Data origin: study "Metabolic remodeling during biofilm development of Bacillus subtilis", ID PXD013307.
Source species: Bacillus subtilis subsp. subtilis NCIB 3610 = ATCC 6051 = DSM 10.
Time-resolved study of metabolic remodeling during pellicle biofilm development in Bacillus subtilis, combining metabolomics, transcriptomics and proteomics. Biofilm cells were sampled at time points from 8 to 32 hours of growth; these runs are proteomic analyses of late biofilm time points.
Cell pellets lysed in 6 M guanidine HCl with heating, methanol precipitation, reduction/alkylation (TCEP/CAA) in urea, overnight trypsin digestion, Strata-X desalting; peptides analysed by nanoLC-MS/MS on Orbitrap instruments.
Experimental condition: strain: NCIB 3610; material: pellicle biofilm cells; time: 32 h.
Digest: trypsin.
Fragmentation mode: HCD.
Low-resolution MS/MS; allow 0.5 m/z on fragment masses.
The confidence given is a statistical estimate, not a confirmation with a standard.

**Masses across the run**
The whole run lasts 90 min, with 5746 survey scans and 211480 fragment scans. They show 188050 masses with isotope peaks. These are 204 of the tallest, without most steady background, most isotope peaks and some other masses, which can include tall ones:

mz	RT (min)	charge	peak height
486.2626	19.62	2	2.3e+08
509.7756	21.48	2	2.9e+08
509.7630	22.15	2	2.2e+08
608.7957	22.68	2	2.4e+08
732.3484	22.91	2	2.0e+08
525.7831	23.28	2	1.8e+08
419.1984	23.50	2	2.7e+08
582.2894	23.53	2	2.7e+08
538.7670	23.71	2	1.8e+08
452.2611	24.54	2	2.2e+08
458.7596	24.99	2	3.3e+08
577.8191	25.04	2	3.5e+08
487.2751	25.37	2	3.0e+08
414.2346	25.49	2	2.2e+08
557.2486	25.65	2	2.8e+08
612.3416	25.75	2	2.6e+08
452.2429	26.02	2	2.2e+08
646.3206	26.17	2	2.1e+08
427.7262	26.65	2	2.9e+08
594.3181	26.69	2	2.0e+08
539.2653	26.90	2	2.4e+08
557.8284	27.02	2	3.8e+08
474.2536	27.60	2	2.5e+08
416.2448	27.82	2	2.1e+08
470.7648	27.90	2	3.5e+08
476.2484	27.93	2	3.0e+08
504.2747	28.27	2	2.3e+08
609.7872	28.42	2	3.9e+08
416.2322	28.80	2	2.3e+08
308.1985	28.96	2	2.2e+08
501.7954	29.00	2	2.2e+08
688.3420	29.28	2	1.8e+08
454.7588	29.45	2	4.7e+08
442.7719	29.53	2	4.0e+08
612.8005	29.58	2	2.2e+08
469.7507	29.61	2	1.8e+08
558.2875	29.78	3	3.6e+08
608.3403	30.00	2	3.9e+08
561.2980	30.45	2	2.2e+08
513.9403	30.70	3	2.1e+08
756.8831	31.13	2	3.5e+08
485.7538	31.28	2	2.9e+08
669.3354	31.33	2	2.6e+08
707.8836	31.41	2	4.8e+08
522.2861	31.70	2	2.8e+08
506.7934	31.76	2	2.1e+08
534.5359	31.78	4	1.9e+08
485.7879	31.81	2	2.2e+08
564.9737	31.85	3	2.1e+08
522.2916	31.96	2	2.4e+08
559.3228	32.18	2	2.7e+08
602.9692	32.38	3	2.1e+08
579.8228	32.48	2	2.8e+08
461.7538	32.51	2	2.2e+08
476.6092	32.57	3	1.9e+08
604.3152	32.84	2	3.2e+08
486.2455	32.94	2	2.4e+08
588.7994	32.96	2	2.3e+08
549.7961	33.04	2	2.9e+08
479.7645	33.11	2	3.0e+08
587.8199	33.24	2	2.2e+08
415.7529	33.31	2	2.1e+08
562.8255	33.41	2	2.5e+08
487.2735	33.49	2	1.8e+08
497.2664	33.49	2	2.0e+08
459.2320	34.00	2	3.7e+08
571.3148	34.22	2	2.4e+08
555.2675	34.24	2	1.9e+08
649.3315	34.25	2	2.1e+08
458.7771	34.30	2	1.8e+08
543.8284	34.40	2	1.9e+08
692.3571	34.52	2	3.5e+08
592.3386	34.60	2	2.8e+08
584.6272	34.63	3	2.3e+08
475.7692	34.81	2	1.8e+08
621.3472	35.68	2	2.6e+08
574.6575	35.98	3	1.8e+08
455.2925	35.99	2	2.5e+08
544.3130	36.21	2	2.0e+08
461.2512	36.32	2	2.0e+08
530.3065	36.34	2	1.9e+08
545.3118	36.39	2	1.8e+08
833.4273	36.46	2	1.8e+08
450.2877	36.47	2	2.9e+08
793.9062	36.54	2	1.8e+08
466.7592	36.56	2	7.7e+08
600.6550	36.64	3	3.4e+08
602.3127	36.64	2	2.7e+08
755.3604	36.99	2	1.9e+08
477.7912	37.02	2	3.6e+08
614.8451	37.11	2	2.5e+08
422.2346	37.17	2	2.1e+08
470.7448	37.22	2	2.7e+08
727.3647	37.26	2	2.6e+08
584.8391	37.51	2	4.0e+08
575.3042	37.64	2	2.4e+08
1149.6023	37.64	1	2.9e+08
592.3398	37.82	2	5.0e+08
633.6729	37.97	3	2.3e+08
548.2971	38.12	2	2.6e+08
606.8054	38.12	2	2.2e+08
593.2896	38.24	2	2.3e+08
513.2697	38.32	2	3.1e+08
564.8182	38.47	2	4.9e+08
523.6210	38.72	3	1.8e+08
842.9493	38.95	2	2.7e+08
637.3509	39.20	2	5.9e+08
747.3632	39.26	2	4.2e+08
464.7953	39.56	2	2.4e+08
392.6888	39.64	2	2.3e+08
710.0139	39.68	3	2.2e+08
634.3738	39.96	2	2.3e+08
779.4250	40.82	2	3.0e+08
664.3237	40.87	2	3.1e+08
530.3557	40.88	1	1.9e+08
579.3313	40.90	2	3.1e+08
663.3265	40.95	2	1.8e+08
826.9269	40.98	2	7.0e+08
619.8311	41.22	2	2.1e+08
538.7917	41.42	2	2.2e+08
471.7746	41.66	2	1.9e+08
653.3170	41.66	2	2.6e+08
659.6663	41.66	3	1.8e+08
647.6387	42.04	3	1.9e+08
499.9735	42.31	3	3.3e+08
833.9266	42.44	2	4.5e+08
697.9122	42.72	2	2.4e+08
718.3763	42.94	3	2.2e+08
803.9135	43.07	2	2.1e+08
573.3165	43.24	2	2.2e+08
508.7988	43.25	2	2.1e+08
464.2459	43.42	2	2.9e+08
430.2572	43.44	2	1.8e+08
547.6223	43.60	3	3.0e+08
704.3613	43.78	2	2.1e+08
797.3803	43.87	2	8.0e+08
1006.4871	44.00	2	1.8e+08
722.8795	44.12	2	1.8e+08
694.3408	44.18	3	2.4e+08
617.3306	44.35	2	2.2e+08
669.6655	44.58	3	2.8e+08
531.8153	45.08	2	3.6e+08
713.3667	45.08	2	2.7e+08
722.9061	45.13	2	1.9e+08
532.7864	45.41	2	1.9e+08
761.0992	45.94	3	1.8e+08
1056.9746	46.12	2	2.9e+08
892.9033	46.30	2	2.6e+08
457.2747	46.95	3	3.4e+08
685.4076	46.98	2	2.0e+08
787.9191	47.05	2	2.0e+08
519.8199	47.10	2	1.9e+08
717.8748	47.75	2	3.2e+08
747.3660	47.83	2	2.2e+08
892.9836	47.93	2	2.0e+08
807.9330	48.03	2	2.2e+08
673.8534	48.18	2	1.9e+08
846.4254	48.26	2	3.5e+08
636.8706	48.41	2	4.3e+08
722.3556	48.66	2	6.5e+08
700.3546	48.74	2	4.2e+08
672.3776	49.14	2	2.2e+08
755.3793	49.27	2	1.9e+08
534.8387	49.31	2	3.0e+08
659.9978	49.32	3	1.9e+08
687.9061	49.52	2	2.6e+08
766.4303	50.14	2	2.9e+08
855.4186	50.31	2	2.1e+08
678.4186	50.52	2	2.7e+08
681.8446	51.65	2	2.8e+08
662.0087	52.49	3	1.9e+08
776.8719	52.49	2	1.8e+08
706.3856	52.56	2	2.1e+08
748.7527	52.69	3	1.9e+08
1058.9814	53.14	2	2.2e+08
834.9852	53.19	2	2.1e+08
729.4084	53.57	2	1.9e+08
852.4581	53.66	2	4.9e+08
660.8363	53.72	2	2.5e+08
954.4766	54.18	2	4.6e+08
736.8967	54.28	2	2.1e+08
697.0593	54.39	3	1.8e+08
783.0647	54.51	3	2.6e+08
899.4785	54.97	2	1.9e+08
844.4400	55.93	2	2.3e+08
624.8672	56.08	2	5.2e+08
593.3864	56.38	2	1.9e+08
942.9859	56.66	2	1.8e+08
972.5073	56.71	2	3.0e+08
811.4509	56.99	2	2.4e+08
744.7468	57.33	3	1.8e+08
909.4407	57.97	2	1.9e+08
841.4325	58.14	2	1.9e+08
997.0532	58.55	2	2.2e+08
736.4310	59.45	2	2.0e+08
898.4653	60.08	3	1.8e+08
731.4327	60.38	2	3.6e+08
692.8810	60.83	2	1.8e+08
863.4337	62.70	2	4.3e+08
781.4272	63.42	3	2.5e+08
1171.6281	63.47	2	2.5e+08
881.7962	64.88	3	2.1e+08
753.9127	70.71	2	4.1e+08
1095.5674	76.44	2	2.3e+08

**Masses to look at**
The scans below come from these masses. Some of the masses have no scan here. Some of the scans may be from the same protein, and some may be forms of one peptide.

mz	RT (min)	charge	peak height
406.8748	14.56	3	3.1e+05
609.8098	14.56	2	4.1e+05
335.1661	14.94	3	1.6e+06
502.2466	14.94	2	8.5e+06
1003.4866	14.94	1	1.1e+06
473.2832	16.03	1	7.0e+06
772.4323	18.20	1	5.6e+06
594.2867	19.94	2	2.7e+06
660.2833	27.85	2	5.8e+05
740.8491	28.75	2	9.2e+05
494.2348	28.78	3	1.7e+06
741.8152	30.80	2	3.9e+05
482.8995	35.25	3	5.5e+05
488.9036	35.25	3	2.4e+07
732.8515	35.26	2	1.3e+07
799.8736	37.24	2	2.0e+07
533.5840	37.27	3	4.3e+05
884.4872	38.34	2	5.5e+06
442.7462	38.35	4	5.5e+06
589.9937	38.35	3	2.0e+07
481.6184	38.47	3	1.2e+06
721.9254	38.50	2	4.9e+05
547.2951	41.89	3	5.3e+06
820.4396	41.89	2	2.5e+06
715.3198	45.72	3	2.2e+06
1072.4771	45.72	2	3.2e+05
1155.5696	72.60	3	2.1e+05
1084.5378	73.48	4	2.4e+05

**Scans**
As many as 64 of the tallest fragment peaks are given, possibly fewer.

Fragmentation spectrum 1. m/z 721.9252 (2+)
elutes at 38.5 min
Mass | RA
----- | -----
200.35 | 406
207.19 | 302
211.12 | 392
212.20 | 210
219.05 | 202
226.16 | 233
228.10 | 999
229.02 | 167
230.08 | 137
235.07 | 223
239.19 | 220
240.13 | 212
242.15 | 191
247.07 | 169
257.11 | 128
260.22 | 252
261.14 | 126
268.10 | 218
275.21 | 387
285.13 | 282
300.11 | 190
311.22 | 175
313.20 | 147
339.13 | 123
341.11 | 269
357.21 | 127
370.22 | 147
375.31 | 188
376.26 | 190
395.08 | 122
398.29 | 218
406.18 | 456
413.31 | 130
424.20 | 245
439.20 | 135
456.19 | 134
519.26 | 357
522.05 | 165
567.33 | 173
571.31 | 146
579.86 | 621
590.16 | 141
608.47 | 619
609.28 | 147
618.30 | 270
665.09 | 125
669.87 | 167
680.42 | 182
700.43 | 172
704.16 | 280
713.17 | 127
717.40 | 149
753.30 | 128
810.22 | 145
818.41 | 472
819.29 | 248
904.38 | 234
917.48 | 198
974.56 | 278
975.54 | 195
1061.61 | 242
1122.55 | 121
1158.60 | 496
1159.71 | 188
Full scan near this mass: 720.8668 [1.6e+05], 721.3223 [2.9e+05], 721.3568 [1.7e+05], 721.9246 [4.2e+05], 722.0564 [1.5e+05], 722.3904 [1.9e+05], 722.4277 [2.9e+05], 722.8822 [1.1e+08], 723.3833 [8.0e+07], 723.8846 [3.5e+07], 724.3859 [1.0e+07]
Top hit: NLGPSGVTVVIMKK
Certainty: 99%
Annotated peaks:
mz,ion
228.10,b2
579.86,y11^2
608.47,y12^2
1158.60,y11
818.41,y7
406.18,y3
211.12,b2-NH3
275.21,y2
519.26,y4
285.13,b3
974.56,y9
618.30,y5
819.29,y7 13C
1061.61,y10
268.10,b3-NH3
917.48,y8
975.54,y9 13C
1159.71,y11 13C
700.43,y6-NH3
717.40,y6
257.11,a3 or y2-H2O
665.09,y13^2

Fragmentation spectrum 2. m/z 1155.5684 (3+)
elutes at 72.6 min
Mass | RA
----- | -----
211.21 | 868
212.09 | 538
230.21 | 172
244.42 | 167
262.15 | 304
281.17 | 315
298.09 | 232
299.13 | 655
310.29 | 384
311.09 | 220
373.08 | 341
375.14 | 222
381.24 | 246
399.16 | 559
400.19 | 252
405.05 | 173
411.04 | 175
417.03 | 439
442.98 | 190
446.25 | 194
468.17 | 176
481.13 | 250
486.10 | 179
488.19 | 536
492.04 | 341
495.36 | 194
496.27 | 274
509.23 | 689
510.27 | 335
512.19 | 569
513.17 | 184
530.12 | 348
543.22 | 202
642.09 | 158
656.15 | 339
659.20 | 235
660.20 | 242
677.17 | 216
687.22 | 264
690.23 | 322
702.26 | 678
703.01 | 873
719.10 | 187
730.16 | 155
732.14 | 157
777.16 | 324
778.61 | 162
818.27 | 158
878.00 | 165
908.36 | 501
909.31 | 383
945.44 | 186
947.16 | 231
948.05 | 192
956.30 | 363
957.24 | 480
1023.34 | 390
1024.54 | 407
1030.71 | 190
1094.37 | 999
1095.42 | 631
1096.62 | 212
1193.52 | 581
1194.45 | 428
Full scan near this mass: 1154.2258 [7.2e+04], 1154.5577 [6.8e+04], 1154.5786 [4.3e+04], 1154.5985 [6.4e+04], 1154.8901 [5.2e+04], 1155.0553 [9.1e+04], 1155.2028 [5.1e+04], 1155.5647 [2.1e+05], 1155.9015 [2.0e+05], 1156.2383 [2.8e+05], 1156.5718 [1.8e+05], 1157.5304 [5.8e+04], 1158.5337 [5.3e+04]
Top hit: SNNTIFGTQWQEFPNSPIPLVADMSSDILSR
Certainty: 90%
Annotated peaks:
mz,ion
1094.37,y10
702.26,y13^2
1095.42,y10 13C
1193.52,y11
512.19,y9^2 or b5-H2O
488.19,y4
908.36,y8
417.03,b4
1194.45,y11 13C
1023.34,y9
956.30,y18^2
530.12,b5
777.16,y7
690.23,y6
262.15,y2
660.20,b6-NH3
659.20,b6-H2O
298.09,b3-H2O
375.14,y3
677.17,b6
818.27,b8-NH3

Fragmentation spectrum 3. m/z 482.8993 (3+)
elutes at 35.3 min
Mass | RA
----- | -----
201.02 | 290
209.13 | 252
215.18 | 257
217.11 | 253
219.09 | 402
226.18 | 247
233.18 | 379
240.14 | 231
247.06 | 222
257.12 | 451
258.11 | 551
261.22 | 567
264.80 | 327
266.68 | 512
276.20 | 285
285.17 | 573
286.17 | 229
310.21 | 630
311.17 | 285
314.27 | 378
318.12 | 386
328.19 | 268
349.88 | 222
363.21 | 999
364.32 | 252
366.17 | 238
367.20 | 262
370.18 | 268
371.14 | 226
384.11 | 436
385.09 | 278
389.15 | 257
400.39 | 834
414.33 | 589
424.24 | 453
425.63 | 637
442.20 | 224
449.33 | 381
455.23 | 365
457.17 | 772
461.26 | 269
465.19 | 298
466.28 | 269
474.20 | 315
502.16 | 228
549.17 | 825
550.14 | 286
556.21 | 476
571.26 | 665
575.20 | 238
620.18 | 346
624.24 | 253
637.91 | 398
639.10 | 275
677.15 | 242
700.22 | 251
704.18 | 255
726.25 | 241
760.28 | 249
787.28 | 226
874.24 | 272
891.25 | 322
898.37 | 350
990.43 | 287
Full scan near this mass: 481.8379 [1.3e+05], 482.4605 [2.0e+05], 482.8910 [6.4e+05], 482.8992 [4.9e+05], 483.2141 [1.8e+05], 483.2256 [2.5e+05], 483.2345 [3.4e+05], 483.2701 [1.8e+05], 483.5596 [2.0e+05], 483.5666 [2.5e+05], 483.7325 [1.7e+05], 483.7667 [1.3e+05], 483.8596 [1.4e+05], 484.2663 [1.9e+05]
Top hit: TAHFVMT[-18.0106]GAWSEK
Certainty: 90%
Annotated peaks:
mz,ion
363.21,y3
549.17,y4
457.17,b4
425.63,y11^3
310.21,b3
414.33,b8^2
556.21,b5
637.91,y11^2
898.37,b9
620.18,y5
891.25,y8
990.43,y9
550.14,y4 13C
276.20,y2
364.32,y3 13C
760.28,y7
677.15,y6

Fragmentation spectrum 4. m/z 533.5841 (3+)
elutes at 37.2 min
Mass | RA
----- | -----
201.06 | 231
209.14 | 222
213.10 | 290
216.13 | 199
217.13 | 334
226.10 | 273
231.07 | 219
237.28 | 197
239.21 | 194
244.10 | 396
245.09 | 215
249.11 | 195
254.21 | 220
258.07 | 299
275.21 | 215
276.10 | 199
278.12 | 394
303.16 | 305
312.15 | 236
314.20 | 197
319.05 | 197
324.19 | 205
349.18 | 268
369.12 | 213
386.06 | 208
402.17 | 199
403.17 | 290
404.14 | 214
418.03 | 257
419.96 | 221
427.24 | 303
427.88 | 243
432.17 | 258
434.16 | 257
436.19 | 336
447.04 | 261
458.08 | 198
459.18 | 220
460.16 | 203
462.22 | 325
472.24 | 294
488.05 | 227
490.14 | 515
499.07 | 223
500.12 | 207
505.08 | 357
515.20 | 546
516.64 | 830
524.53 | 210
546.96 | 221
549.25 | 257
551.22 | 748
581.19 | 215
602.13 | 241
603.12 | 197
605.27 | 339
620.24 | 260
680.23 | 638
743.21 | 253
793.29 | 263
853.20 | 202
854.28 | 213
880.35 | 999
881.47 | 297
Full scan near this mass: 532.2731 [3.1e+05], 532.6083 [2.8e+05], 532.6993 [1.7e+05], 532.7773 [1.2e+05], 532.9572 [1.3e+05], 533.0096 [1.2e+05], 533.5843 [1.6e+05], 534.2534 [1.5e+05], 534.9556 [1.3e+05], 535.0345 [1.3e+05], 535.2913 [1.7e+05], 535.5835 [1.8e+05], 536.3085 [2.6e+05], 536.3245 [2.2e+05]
Top hit: ASIYNAVSLEDC[+57.0215]EK
Certainty: 99%
Annotated peaks:
mz,ion
880.35,y7
551.22,y4
680.23,y5
490.14,y8^2
244.10,a3
436.19,y3
881.47,y7 13C
793.29,y6
620.24,b6
549.25,b5

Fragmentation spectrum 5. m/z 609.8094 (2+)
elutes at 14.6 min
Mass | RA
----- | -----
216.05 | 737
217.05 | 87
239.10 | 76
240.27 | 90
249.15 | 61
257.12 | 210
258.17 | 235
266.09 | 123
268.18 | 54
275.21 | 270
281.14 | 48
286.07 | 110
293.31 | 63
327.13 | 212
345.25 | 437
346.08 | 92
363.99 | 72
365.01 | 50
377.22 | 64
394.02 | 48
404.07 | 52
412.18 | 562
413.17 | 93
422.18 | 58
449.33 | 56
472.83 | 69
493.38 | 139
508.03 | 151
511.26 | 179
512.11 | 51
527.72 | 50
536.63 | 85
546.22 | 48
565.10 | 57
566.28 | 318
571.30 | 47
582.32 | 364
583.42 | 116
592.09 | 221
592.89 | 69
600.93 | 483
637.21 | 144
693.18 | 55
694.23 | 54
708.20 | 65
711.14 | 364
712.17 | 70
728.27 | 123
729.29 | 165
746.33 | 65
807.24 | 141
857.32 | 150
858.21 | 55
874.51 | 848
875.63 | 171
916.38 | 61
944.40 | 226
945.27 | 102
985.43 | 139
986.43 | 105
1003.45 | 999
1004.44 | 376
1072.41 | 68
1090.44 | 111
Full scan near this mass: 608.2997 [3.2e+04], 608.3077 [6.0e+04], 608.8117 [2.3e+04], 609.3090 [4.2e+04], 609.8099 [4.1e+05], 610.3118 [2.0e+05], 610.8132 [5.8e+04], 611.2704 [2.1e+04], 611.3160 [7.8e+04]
Top hit: SKEYEAVHQK
Certainty: 99%
Annotated peaks:
mz,ion
1003.45,y8
874.51,y7
216.05,b2
412.18,y3
600.93,parent-H2O^2
345.25,b3
1004.44,y8 13C
582.32,y5
711.14,y6
566.28,y9^2
275.21,y2
258.17,y2-NH3
944.40,b8
327.13,b3-H2O
257.12,y2-H2O
511.26,y4
875.63,y7 13C
857.32,y7-NH3
637.21,b5
807.24,b7
493.38,y8-H2O^2 or y4-H2O
985.43,y8-H2O
583.42,y5 13C
945.27,b8 13C
413.17,y3 13C
712.17,y6 13C
1072.41,b9
708.20,b6
916.38,a8
858.21,y7-NH3 13C
512.11,y4 13C

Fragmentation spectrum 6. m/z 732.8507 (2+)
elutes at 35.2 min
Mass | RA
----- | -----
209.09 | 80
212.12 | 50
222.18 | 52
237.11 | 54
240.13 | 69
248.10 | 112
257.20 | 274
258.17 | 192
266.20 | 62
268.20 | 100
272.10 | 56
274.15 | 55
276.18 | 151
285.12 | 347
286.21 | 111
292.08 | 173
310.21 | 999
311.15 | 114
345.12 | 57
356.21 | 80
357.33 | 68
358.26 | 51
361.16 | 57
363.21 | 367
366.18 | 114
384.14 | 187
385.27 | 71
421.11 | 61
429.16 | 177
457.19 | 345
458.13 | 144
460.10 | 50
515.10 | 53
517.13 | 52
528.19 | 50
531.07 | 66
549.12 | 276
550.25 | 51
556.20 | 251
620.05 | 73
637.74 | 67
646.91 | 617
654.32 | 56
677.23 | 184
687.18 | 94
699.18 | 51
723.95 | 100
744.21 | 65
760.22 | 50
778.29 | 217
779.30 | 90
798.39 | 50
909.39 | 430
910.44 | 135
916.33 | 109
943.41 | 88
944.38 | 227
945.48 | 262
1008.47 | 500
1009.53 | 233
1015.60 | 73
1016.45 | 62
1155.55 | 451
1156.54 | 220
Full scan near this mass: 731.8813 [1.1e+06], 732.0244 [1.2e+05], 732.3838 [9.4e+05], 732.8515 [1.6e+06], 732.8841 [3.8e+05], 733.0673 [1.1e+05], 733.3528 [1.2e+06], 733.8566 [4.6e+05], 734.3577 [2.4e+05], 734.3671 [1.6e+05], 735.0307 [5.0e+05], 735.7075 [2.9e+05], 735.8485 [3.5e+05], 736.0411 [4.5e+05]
Relative to scan 3, this peptide measures about 18.01 Da heavier. The peaks in common include that scan's b3, b4, b5, y2, y3, y4 and y6. Moved by the same mass, divided by the ion's charge: scan 3's b9 to 916.33, y7 to 778.29, y8 to 909.39, y9 to 1008.47, y11^2 to 646.91.
Top hit: TAHFVMTGAWSEK
Certainty: 99%
Annotated peaks:
mz,ion
310.21,b3
646.91,y11^2
1008.47,y9
1155.55,y10
909.39,y8
363.21,y3
457.19,b4
549.12,y4
556.20,b5
1009.53,y9 13C
1156.54,y10 13C
778.29,y7
677.23,y6
429.16,a4
292.08,b3-H2O
276.18,y2
458.13,b4 13C
910.44,y8 13C
916.33,b9
723.95,parent-H2O^2
687.18,b6
779.30,y7 13C
637.74,y11-H2O^2
345.12,y3-H2O
550.25,y4 13C
528.19,a5

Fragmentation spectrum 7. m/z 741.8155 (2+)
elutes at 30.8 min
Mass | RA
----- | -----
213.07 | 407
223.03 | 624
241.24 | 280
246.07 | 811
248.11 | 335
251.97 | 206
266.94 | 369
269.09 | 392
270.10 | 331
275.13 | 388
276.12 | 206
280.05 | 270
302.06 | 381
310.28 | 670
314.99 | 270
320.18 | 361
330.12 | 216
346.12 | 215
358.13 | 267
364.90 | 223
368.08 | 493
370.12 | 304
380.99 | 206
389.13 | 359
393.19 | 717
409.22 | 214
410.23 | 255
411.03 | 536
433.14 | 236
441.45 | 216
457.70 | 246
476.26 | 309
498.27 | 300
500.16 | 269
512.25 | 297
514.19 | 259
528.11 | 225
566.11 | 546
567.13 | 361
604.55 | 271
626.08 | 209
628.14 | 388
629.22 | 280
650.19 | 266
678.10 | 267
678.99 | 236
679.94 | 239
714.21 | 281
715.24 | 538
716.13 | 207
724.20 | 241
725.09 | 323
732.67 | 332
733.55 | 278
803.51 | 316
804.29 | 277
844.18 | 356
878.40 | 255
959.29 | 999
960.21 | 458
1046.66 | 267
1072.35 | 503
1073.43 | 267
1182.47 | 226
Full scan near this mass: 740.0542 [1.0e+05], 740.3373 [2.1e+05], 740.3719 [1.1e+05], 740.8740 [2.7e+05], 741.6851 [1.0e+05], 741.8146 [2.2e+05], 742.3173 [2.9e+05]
Top hit: YSC[+57.0215]IDESNGFYK
Certainty: 99%
Annotated peaks:
mz,ion
959.29,y8
223.03,a2
715.24,y6
411.03,b3
1072.35,y9
960.21,y8 13C
628.14,y5
844.18,y7
732.67,parent-H2O^2
1073.43,y9 13C
358.13,y6^2
514.19,y4
716.13,y6 13C

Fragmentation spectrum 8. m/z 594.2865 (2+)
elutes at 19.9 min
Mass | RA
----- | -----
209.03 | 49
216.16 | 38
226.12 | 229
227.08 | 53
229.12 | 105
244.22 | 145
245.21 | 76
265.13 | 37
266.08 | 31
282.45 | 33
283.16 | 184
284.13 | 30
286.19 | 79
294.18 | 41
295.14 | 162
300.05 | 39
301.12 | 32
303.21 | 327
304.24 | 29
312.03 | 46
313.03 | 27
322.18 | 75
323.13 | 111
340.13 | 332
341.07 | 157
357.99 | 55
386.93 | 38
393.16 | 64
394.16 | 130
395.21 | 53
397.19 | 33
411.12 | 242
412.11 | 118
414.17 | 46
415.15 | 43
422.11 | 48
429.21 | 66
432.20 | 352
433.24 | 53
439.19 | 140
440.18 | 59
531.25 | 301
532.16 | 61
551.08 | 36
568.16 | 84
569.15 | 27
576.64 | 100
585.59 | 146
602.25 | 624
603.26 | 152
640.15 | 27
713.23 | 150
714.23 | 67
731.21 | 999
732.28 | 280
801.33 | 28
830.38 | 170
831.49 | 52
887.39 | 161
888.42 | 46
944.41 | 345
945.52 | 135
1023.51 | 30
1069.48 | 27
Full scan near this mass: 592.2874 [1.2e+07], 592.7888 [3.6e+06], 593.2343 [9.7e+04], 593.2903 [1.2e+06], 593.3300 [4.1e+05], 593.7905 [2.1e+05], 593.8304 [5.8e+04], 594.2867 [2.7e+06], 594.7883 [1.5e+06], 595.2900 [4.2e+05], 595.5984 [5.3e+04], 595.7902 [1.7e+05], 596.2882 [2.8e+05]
Top hit: ENGGVEAVEQR
Certainty: 99%
Annotated peaks:
mz,ion
731.21,y6
602.25,y5
432.20,y3
944.41,y9
340.13,b4-H2O
303.21,y2
531.25,y4
732.28,y6 13C
226.12,b2-H2O
283.16,b3-H2O
830.38,y7
887.39,y8
603.26,y5 13C
713.23,y6-H2O
244.22,b2
439.19,b5-H2O
945.52,y9 13C
568.16,b6-H2O
286.19,y2-NH3
532.16,y4 13C
357.99,b4
433.24,y3 13C
831.49,y7 13C
888.42,y8 13C
414.17,y3-H2O
216.16,a2
640.15,b7-NH3

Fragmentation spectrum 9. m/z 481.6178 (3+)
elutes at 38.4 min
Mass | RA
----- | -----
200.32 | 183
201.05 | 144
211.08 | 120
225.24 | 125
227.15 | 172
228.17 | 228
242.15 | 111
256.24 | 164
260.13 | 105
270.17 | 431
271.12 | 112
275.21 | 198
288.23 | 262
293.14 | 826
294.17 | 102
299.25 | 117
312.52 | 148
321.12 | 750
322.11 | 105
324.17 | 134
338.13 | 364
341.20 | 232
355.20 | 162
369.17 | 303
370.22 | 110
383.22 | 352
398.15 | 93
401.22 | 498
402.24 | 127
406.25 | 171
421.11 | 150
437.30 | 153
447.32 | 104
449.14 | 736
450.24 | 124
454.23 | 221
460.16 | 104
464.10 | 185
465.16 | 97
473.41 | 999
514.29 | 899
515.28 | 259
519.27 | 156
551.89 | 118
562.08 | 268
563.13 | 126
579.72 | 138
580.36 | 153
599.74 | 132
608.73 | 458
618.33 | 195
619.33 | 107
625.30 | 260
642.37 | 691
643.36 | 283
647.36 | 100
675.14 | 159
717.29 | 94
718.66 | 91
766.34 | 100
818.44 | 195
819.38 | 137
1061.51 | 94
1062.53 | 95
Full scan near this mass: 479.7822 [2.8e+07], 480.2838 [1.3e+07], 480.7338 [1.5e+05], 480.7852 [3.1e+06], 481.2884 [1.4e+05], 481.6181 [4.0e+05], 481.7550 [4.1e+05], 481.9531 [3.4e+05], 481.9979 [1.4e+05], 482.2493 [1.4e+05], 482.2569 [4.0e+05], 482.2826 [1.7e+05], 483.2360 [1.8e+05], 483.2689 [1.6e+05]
The same neutral mass as scan 1, at another charge and at about the same time. The peaks in common include that scan's b2, y2, y3, y4, y5, y7 and y12^2.
Top hit: NLGPSGVTVVIMKK
Certainty: 99%
Annotated peaks:
mz,ion
608.73,y12^2
625.30,b7
228.17,b2
275.21,y2
818.44,y7
618.33,y5
406.25,y3
519.27,y4
211.08,b2-NH3
260.13,y4^2

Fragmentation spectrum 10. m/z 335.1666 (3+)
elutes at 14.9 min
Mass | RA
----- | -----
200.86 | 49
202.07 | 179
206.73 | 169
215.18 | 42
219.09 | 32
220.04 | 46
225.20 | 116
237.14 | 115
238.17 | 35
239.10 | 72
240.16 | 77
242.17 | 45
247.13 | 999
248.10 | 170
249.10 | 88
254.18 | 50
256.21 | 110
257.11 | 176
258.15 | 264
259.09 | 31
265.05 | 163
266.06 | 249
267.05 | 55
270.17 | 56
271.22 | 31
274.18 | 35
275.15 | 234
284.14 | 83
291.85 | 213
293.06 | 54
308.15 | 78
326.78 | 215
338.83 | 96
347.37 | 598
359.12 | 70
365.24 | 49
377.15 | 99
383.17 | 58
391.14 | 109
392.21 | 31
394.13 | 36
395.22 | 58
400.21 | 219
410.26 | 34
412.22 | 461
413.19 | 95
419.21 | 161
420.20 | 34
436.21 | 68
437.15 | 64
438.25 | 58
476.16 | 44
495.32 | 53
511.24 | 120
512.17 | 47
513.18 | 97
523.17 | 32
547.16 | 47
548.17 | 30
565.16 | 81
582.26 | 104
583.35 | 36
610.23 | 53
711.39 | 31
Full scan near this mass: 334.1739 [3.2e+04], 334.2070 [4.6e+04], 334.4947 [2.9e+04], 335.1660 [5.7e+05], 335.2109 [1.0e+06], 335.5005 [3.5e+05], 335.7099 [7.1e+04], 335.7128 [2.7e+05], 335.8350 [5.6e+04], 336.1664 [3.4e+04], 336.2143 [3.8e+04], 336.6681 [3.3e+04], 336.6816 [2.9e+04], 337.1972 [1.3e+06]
Relative to scan 5, this peptide measures about 215.13 Da lighter. Recurring here: that scan's y2, y3, y4, y5 and y6.
Top hit: EYEAVHQK
Certainty: 99%
Annotated peaks:
mz,ion
247.13,b4^2
347.37,y6-H2O^2
412.22,y3
258.15,y2-NH3
275.15,y2
291.85,y5^2
257.11,y2-H2O
206.73,y3^2
265.05,a2
511.24,y4
256.21,y4^2
582.26,y5
413.19,y3 13C
512.17,y4 13C
583.35,y5 13C
711.39,y6

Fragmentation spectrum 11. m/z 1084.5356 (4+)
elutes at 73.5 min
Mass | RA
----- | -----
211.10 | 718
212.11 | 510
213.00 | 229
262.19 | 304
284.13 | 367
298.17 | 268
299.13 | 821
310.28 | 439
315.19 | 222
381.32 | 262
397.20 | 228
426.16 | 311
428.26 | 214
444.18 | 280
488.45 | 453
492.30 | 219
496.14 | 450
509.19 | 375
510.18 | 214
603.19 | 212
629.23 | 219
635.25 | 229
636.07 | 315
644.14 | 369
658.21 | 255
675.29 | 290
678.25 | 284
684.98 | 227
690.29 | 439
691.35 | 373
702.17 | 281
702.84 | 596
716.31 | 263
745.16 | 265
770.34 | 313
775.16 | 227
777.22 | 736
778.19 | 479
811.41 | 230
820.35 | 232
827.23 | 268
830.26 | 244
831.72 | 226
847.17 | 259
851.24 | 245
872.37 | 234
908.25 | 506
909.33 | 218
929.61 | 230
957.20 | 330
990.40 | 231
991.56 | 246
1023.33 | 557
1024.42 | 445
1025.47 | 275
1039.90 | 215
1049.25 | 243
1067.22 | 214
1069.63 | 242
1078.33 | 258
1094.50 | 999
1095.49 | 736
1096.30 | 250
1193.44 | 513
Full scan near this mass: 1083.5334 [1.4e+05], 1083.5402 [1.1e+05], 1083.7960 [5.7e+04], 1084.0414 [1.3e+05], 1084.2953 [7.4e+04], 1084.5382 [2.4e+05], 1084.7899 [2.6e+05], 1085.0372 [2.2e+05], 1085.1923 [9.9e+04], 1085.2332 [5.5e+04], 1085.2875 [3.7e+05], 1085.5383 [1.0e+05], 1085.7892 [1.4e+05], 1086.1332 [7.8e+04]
Relative to scan 2, the neutral mass is about 870.43 Da heavier. The peaks in common include that scan's y2, y4, y6, y7, y8, y9 and y11.
Top hit: DGAYLHITSNNTIFGTQWQEFPNSPIPLVADMSSDILSR
Certainty: 90%
Annotated peaks:
mz,ion
1094.50,y10 or y20^2
777.22,y7
1023.33,y9
1193.44,y11
908.25,y8
778.19,y7 13C
488.45,y4
1024.42,y9 13C
690.29,y6
644.14,b12^2
770.34,b7
262.19,y2
629.23,a6
909.33,y8 13C
603.19,y5

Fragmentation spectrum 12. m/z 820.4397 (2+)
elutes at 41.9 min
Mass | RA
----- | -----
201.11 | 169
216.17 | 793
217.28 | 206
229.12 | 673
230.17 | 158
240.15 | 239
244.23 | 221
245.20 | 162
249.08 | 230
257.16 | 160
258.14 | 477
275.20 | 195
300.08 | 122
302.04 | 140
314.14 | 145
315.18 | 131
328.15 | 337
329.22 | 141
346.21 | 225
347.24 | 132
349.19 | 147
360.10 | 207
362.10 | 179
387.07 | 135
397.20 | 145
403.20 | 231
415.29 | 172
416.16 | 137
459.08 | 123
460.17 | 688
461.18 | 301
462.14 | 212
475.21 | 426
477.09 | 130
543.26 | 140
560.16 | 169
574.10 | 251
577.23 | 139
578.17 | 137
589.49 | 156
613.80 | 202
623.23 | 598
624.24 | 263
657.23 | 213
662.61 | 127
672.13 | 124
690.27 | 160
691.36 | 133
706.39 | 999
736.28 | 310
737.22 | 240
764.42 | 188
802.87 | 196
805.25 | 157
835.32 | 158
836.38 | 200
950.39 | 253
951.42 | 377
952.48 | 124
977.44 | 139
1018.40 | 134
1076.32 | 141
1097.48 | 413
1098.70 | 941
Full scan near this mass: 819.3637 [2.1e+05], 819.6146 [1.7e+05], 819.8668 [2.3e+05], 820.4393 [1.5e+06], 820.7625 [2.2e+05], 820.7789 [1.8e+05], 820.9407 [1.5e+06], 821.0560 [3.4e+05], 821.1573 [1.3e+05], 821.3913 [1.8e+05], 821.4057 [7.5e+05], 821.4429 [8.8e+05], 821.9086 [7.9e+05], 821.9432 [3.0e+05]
Top hit: IDVSKFDVIYGGAQK
Certainty: 99%
Annotated peaks:
mz,ion
706.39,y13^2
460.17,y5
229.12,b2
623.23,y6
1097.48,y10
328.15,b3
736.28,y7
624.24,y6 13C
950.39,y9
403.20,y4
346.21,y3
275.20,y2
415.29,b4
201.11,a2
690.27,b6
257.16,y2-H2O
835.32,y8
805.25,b7
397.20,b4-H2O
543.26,b5
387.07,a4
300.08,a3

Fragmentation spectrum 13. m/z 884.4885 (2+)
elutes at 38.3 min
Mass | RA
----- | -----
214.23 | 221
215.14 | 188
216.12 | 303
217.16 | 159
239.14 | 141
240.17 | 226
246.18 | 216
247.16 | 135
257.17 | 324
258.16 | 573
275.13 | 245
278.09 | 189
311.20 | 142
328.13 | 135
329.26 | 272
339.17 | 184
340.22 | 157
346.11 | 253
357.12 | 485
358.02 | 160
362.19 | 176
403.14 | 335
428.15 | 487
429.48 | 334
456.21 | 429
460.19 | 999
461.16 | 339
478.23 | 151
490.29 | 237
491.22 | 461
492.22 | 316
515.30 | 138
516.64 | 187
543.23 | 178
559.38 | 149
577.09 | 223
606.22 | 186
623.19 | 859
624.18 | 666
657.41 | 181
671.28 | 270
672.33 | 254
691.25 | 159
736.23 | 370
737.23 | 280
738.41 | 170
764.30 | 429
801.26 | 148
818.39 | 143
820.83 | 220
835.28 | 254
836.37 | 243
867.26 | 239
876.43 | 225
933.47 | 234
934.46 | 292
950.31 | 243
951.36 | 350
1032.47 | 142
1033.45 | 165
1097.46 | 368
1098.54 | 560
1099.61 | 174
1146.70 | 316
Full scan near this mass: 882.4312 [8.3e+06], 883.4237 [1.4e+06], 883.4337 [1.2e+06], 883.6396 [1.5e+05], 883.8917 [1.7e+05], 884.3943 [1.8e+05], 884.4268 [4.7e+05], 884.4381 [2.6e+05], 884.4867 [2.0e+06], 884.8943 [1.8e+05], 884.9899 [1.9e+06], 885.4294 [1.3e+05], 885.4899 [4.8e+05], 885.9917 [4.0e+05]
Relative to scan 12, the neutral mass is about 128.10 Da heavier. Recurring here: that scan's y3, y4, y5, y6, y7, y8, y9 and y10. Moved by the same mass: that scan's b2 to 357.12 (b3 here), b3 to 456.21 (b4 here), b4 to 543.23 (b5 here), b5 to 671.28 (b6 here), b6 to 818.39 (b7 here).
Top hit: KIDVSKFDVIYGGAQK
Certainty: 99%
Annotated peaks:
mz,ion
460.19,y5
623.19,y6
428.15,a4
357.12,b3
764.30,y14^2
456.21,b4
736.23,y7
1097.46,y10
461.16,y5 13C
403.14,y4
257.17,y2-H2O
671.28,b6
835.28,y8
346.11,y3
275.13,y2
950.31,y9
933.47,b8
214.23,a2
606.22,y6-NH3
339.17,b3-H2O
543.23,b5
358.02,b3 13C
801.26,b7-NH3
818.39,b7
1032.47,b9
515.30,a5
328.13,y3-H2O

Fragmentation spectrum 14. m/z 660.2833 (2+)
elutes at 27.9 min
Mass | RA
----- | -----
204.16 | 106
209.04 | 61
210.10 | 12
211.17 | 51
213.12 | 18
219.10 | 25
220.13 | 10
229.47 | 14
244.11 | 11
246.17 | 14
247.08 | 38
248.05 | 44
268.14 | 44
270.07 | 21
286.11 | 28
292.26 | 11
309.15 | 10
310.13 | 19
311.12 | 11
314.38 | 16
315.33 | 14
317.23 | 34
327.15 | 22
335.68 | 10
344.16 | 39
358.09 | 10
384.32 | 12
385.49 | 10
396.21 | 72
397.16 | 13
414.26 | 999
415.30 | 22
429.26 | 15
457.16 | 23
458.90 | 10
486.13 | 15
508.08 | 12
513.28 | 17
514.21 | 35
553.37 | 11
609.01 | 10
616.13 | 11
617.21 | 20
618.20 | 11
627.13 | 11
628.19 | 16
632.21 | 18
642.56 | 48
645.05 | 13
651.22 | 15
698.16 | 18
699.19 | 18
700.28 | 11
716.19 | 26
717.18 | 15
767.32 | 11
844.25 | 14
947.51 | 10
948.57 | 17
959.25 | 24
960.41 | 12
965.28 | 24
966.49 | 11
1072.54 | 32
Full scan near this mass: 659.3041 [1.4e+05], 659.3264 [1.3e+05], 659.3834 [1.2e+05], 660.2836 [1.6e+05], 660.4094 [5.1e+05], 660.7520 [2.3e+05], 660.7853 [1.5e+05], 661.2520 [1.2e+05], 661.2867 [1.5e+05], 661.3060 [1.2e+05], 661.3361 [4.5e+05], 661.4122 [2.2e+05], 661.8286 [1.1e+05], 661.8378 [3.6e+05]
Against scan 7, this peptide measures about 163.06 Da lighter. Recurring here: scan 7's y4, y8 and y9. Shifted by that mass: that scan's b3 to 248.05 (b2 here).
Top hit: SC[+57.0215]IDESNGFYK
Certainty: 99%
Annotated peaks:
mz,ion
248.05,b2
514.21,y4
1072.54,y9
959.25,y8
457.16,y3
960.41,y8 13C

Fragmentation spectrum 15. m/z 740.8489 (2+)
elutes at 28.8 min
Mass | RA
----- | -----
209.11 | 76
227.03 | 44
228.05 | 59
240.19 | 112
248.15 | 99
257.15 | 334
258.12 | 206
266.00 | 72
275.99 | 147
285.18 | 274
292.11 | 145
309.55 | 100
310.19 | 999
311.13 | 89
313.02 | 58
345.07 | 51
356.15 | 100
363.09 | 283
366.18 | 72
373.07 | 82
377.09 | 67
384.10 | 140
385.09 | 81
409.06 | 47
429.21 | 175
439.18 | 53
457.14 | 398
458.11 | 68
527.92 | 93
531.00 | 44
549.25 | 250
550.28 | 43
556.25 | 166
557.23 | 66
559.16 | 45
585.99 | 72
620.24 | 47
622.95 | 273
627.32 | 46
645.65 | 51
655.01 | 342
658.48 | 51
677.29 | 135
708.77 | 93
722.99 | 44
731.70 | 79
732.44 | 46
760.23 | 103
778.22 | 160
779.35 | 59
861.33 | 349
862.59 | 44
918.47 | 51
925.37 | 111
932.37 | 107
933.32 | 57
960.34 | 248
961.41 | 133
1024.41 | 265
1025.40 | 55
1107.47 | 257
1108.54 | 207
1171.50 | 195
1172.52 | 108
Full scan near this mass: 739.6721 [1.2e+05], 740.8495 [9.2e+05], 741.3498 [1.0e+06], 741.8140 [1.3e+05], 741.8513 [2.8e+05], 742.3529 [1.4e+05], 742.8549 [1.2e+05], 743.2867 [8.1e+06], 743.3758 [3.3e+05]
Against scan 6, the neutral mass is about 16.00 Da heavier. Recurring here: that scan's b3, b4, b5, y2, y3, y4, y6 and y7. Moved by the same mass, divided by the ion's charge: scan 6's b9 to 932.37, y8 to 925.37, y9 to 1024.41, y10 to 1171.50, y11^2 to 655.01.
Top hit: TAHFVM[+15.9949]TGAWSEK
Certainty: 99%
Annotated peaks:
mz,ion
310.19,b3
457.14,b4
861.33,b8
655.01,y11^2
363.09,y3
1024.41,y9
549.25,y4
1171.50,y10
429.21,a4
556.25,b5
778.22,y7
275.99,y2
292.11,b3-H2O
677.29,y6
925.37,y8
1172.52,y10 13C
932.37,b9
760.23,y7-H2O
731.70,parent-H2O^2
458.11,b4 13C
557.23,b5 13C
779.35,y7 13C
933.32,b9 13C
1025.40,y9 13C
439.18,b4-H2O
345.07,y3-H2O
620.24,y5
550.28,y4 13C

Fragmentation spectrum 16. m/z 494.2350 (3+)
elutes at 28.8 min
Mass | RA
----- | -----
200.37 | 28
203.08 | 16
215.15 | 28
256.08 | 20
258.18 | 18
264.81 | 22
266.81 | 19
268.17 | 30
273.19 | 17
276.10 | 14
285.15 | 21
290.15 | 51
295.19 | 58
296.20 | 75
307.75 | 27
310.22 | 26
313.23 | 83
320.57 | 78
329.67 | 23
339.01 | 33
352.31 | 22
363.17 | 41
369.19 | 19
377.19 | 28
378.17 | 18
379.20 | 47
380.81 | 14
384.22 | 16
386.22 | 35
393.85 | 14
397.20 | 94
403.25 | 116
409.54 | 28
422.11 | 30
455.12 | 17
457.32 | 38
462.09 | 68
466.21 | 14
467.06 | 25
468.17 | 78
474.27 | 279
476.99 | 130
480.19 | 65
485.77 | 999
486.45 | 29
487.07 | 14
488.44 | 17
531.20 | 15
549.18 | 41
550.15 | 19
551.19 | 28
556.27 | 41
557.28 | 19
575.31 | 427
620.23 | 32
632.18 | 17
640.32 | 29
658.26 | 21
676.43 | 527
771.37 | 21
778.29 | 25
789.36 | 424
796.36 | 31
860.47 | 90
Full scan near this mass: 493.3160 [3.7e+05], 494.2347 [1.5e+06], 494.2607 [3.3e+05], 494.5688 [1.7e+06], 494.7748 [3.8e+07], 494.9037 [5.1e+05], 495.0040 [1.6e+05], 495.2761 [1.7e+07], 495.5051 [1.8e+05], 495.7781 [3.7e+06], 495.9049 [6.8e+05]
The same neutral mass as scan 15, in a different charge state and at about the same time. Recurring here: that scan's b3, b4, b5, y3, y4, y5 and y7.
Top hit: TAHFVM[+15.9949]TGAWSEK
Certainty: 90%
Annotated peaks:
mz,ion
556.27,b5
549.18,y4
363.17,y3
457.32,b4
620.23,y5
310.22,b3
778.29,y7
352.31,b6^2
557.28,b5 13C
550.15,y4 13C

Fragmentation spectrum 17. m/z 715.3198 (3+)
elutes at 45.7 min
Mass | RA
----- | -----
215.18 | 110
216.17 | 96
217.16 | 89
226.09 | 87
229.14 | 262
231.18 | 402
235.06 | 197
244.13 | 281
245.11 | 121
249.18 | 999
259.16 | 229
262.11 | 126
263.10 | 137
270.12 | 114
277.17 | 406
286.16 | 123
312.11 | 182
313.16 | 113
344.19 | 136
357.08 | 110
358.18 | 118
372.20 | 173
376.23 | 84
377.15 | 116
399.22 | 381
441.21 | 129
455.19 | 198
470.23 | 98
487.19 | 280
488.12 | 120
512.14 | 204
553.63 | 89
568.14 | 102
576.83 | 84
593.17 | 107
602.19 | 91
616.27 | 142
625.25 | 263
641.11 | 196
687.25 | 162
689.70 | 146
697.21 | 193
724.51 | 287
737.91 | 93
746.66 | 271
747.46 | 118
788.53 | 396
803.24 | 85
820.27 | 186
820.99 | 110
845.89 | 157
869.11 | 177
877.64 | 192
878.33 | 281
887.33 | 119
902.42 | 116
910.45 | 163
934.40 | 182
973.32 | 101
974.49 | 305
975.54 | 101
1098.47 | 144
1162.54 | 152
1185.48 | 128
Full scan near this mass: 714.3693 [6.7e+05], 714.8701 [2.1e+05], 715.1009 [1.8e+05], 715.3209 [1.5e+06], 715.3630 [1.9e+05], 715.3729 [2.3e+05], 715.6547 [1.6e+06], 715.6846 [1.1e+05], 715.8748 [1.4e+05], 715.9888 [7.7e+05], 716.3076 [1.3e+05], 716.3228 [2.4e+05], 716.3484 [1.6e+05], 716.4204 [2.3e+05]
Top hit: EFIDFNESGMSVM[+15.9949]ELSHR
Certainty: 99%
Annotated peaks:
mz,ion
249.18,a2
277.17,b2
788.53,y6
399.22,y3
974.49,y8
878.33,b7-NH3 or y15^2
487.19,b4-H2O
625.25,y11^2
259.16,b2-H2O
512.14,y4
820.27,y14^2
312.11,y2
934.40,y16^2
372.20,b3-H2O
1162.54,y10
689.70,y12^2
488.12,b4-H2O 13C
887.33,y7
975.54,y8 13C
553.63,y9^2

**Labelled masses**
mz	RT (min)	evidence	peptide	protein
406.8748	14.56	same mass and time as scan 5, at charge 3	SKEYEAVHQK	serC
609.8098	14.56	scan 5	SKEYEAVHQK	serC
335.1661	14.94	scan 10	EYEAVHQK	serC
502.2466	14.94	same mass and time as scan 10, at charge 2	EYEAVHQK	serC
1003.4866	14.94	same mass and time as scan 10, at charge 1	EYEAVHQK	serC
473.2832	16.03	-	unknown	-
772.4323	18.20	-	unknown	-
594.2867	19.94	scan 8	ENGGVEAVEQR	serC
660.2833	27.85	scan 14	SC[+57.0215]IDESNGFYK	serC
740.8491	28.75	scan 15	TAHFVM[+15.9949]TGAWSEK	serC
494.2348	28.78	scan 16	TAHFVM[+15.9949]TGAWSEK	serC
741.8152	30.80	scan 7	YSC[+57.0215]IDESNGFYK	serC
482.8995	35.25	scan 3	TAHFVMT[-18.0106]GAWSEK	serC
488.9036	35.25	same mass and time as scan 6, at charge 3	TAHFVMTGAWSEK	serC
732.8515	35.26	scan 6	TAHFVMTGAWSEK	serC
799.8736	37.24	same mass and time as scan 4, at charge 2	ASIYNAVSLEDC[+57.0215]EK	serC
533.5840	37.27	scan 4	ASIYNAVSLEDC[+57.0215]EK	serC
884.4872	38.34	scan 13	KIDVSKFDVIYGGAQK	serC
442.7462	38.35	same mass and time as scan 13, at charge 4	KIDVSKFDVIYGGAQK	serC
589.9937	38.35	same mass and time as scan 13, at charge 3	KIDVSKFDVIYGGAQK	serC
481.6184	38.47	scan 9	NLGPSGVTVVIMKK	serC
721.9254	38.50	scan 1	NLGPSGVTVVIMKK	serC
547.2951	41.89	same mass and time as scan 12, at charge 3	IDVSKFDVIYGGAQK	serC
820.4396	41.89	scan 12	IDVSKFDVIYGGAQK	serC
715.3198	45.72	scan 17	EFIDFNESGMSVM[+15.9949]ELSHR	serC
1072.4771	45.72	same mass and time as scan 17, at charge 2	EFIDFNESGMSVM[+15.9949]ELSHR	serC
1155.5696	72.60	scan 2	SNNTIFGTQWQEFPNSPIPLVADMSSDILSR	serC
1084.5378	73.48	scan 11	DGAYLHITSNNTIFGTQWQEFPNSPIPLVADMSSDILSR	serC

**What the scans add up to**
- Scans 1, 2, 3, 4, 5, 6, 7, 8, 9, 10, 11, 12, 13, 14, 15, 16 and 17: 13 peptides of Phosphoserine aminotransferase (serC, P80862). These scans cover residues 25-52, 93-105, 140-208, 254-264, 273-284 and 333-346 of its 359 residues.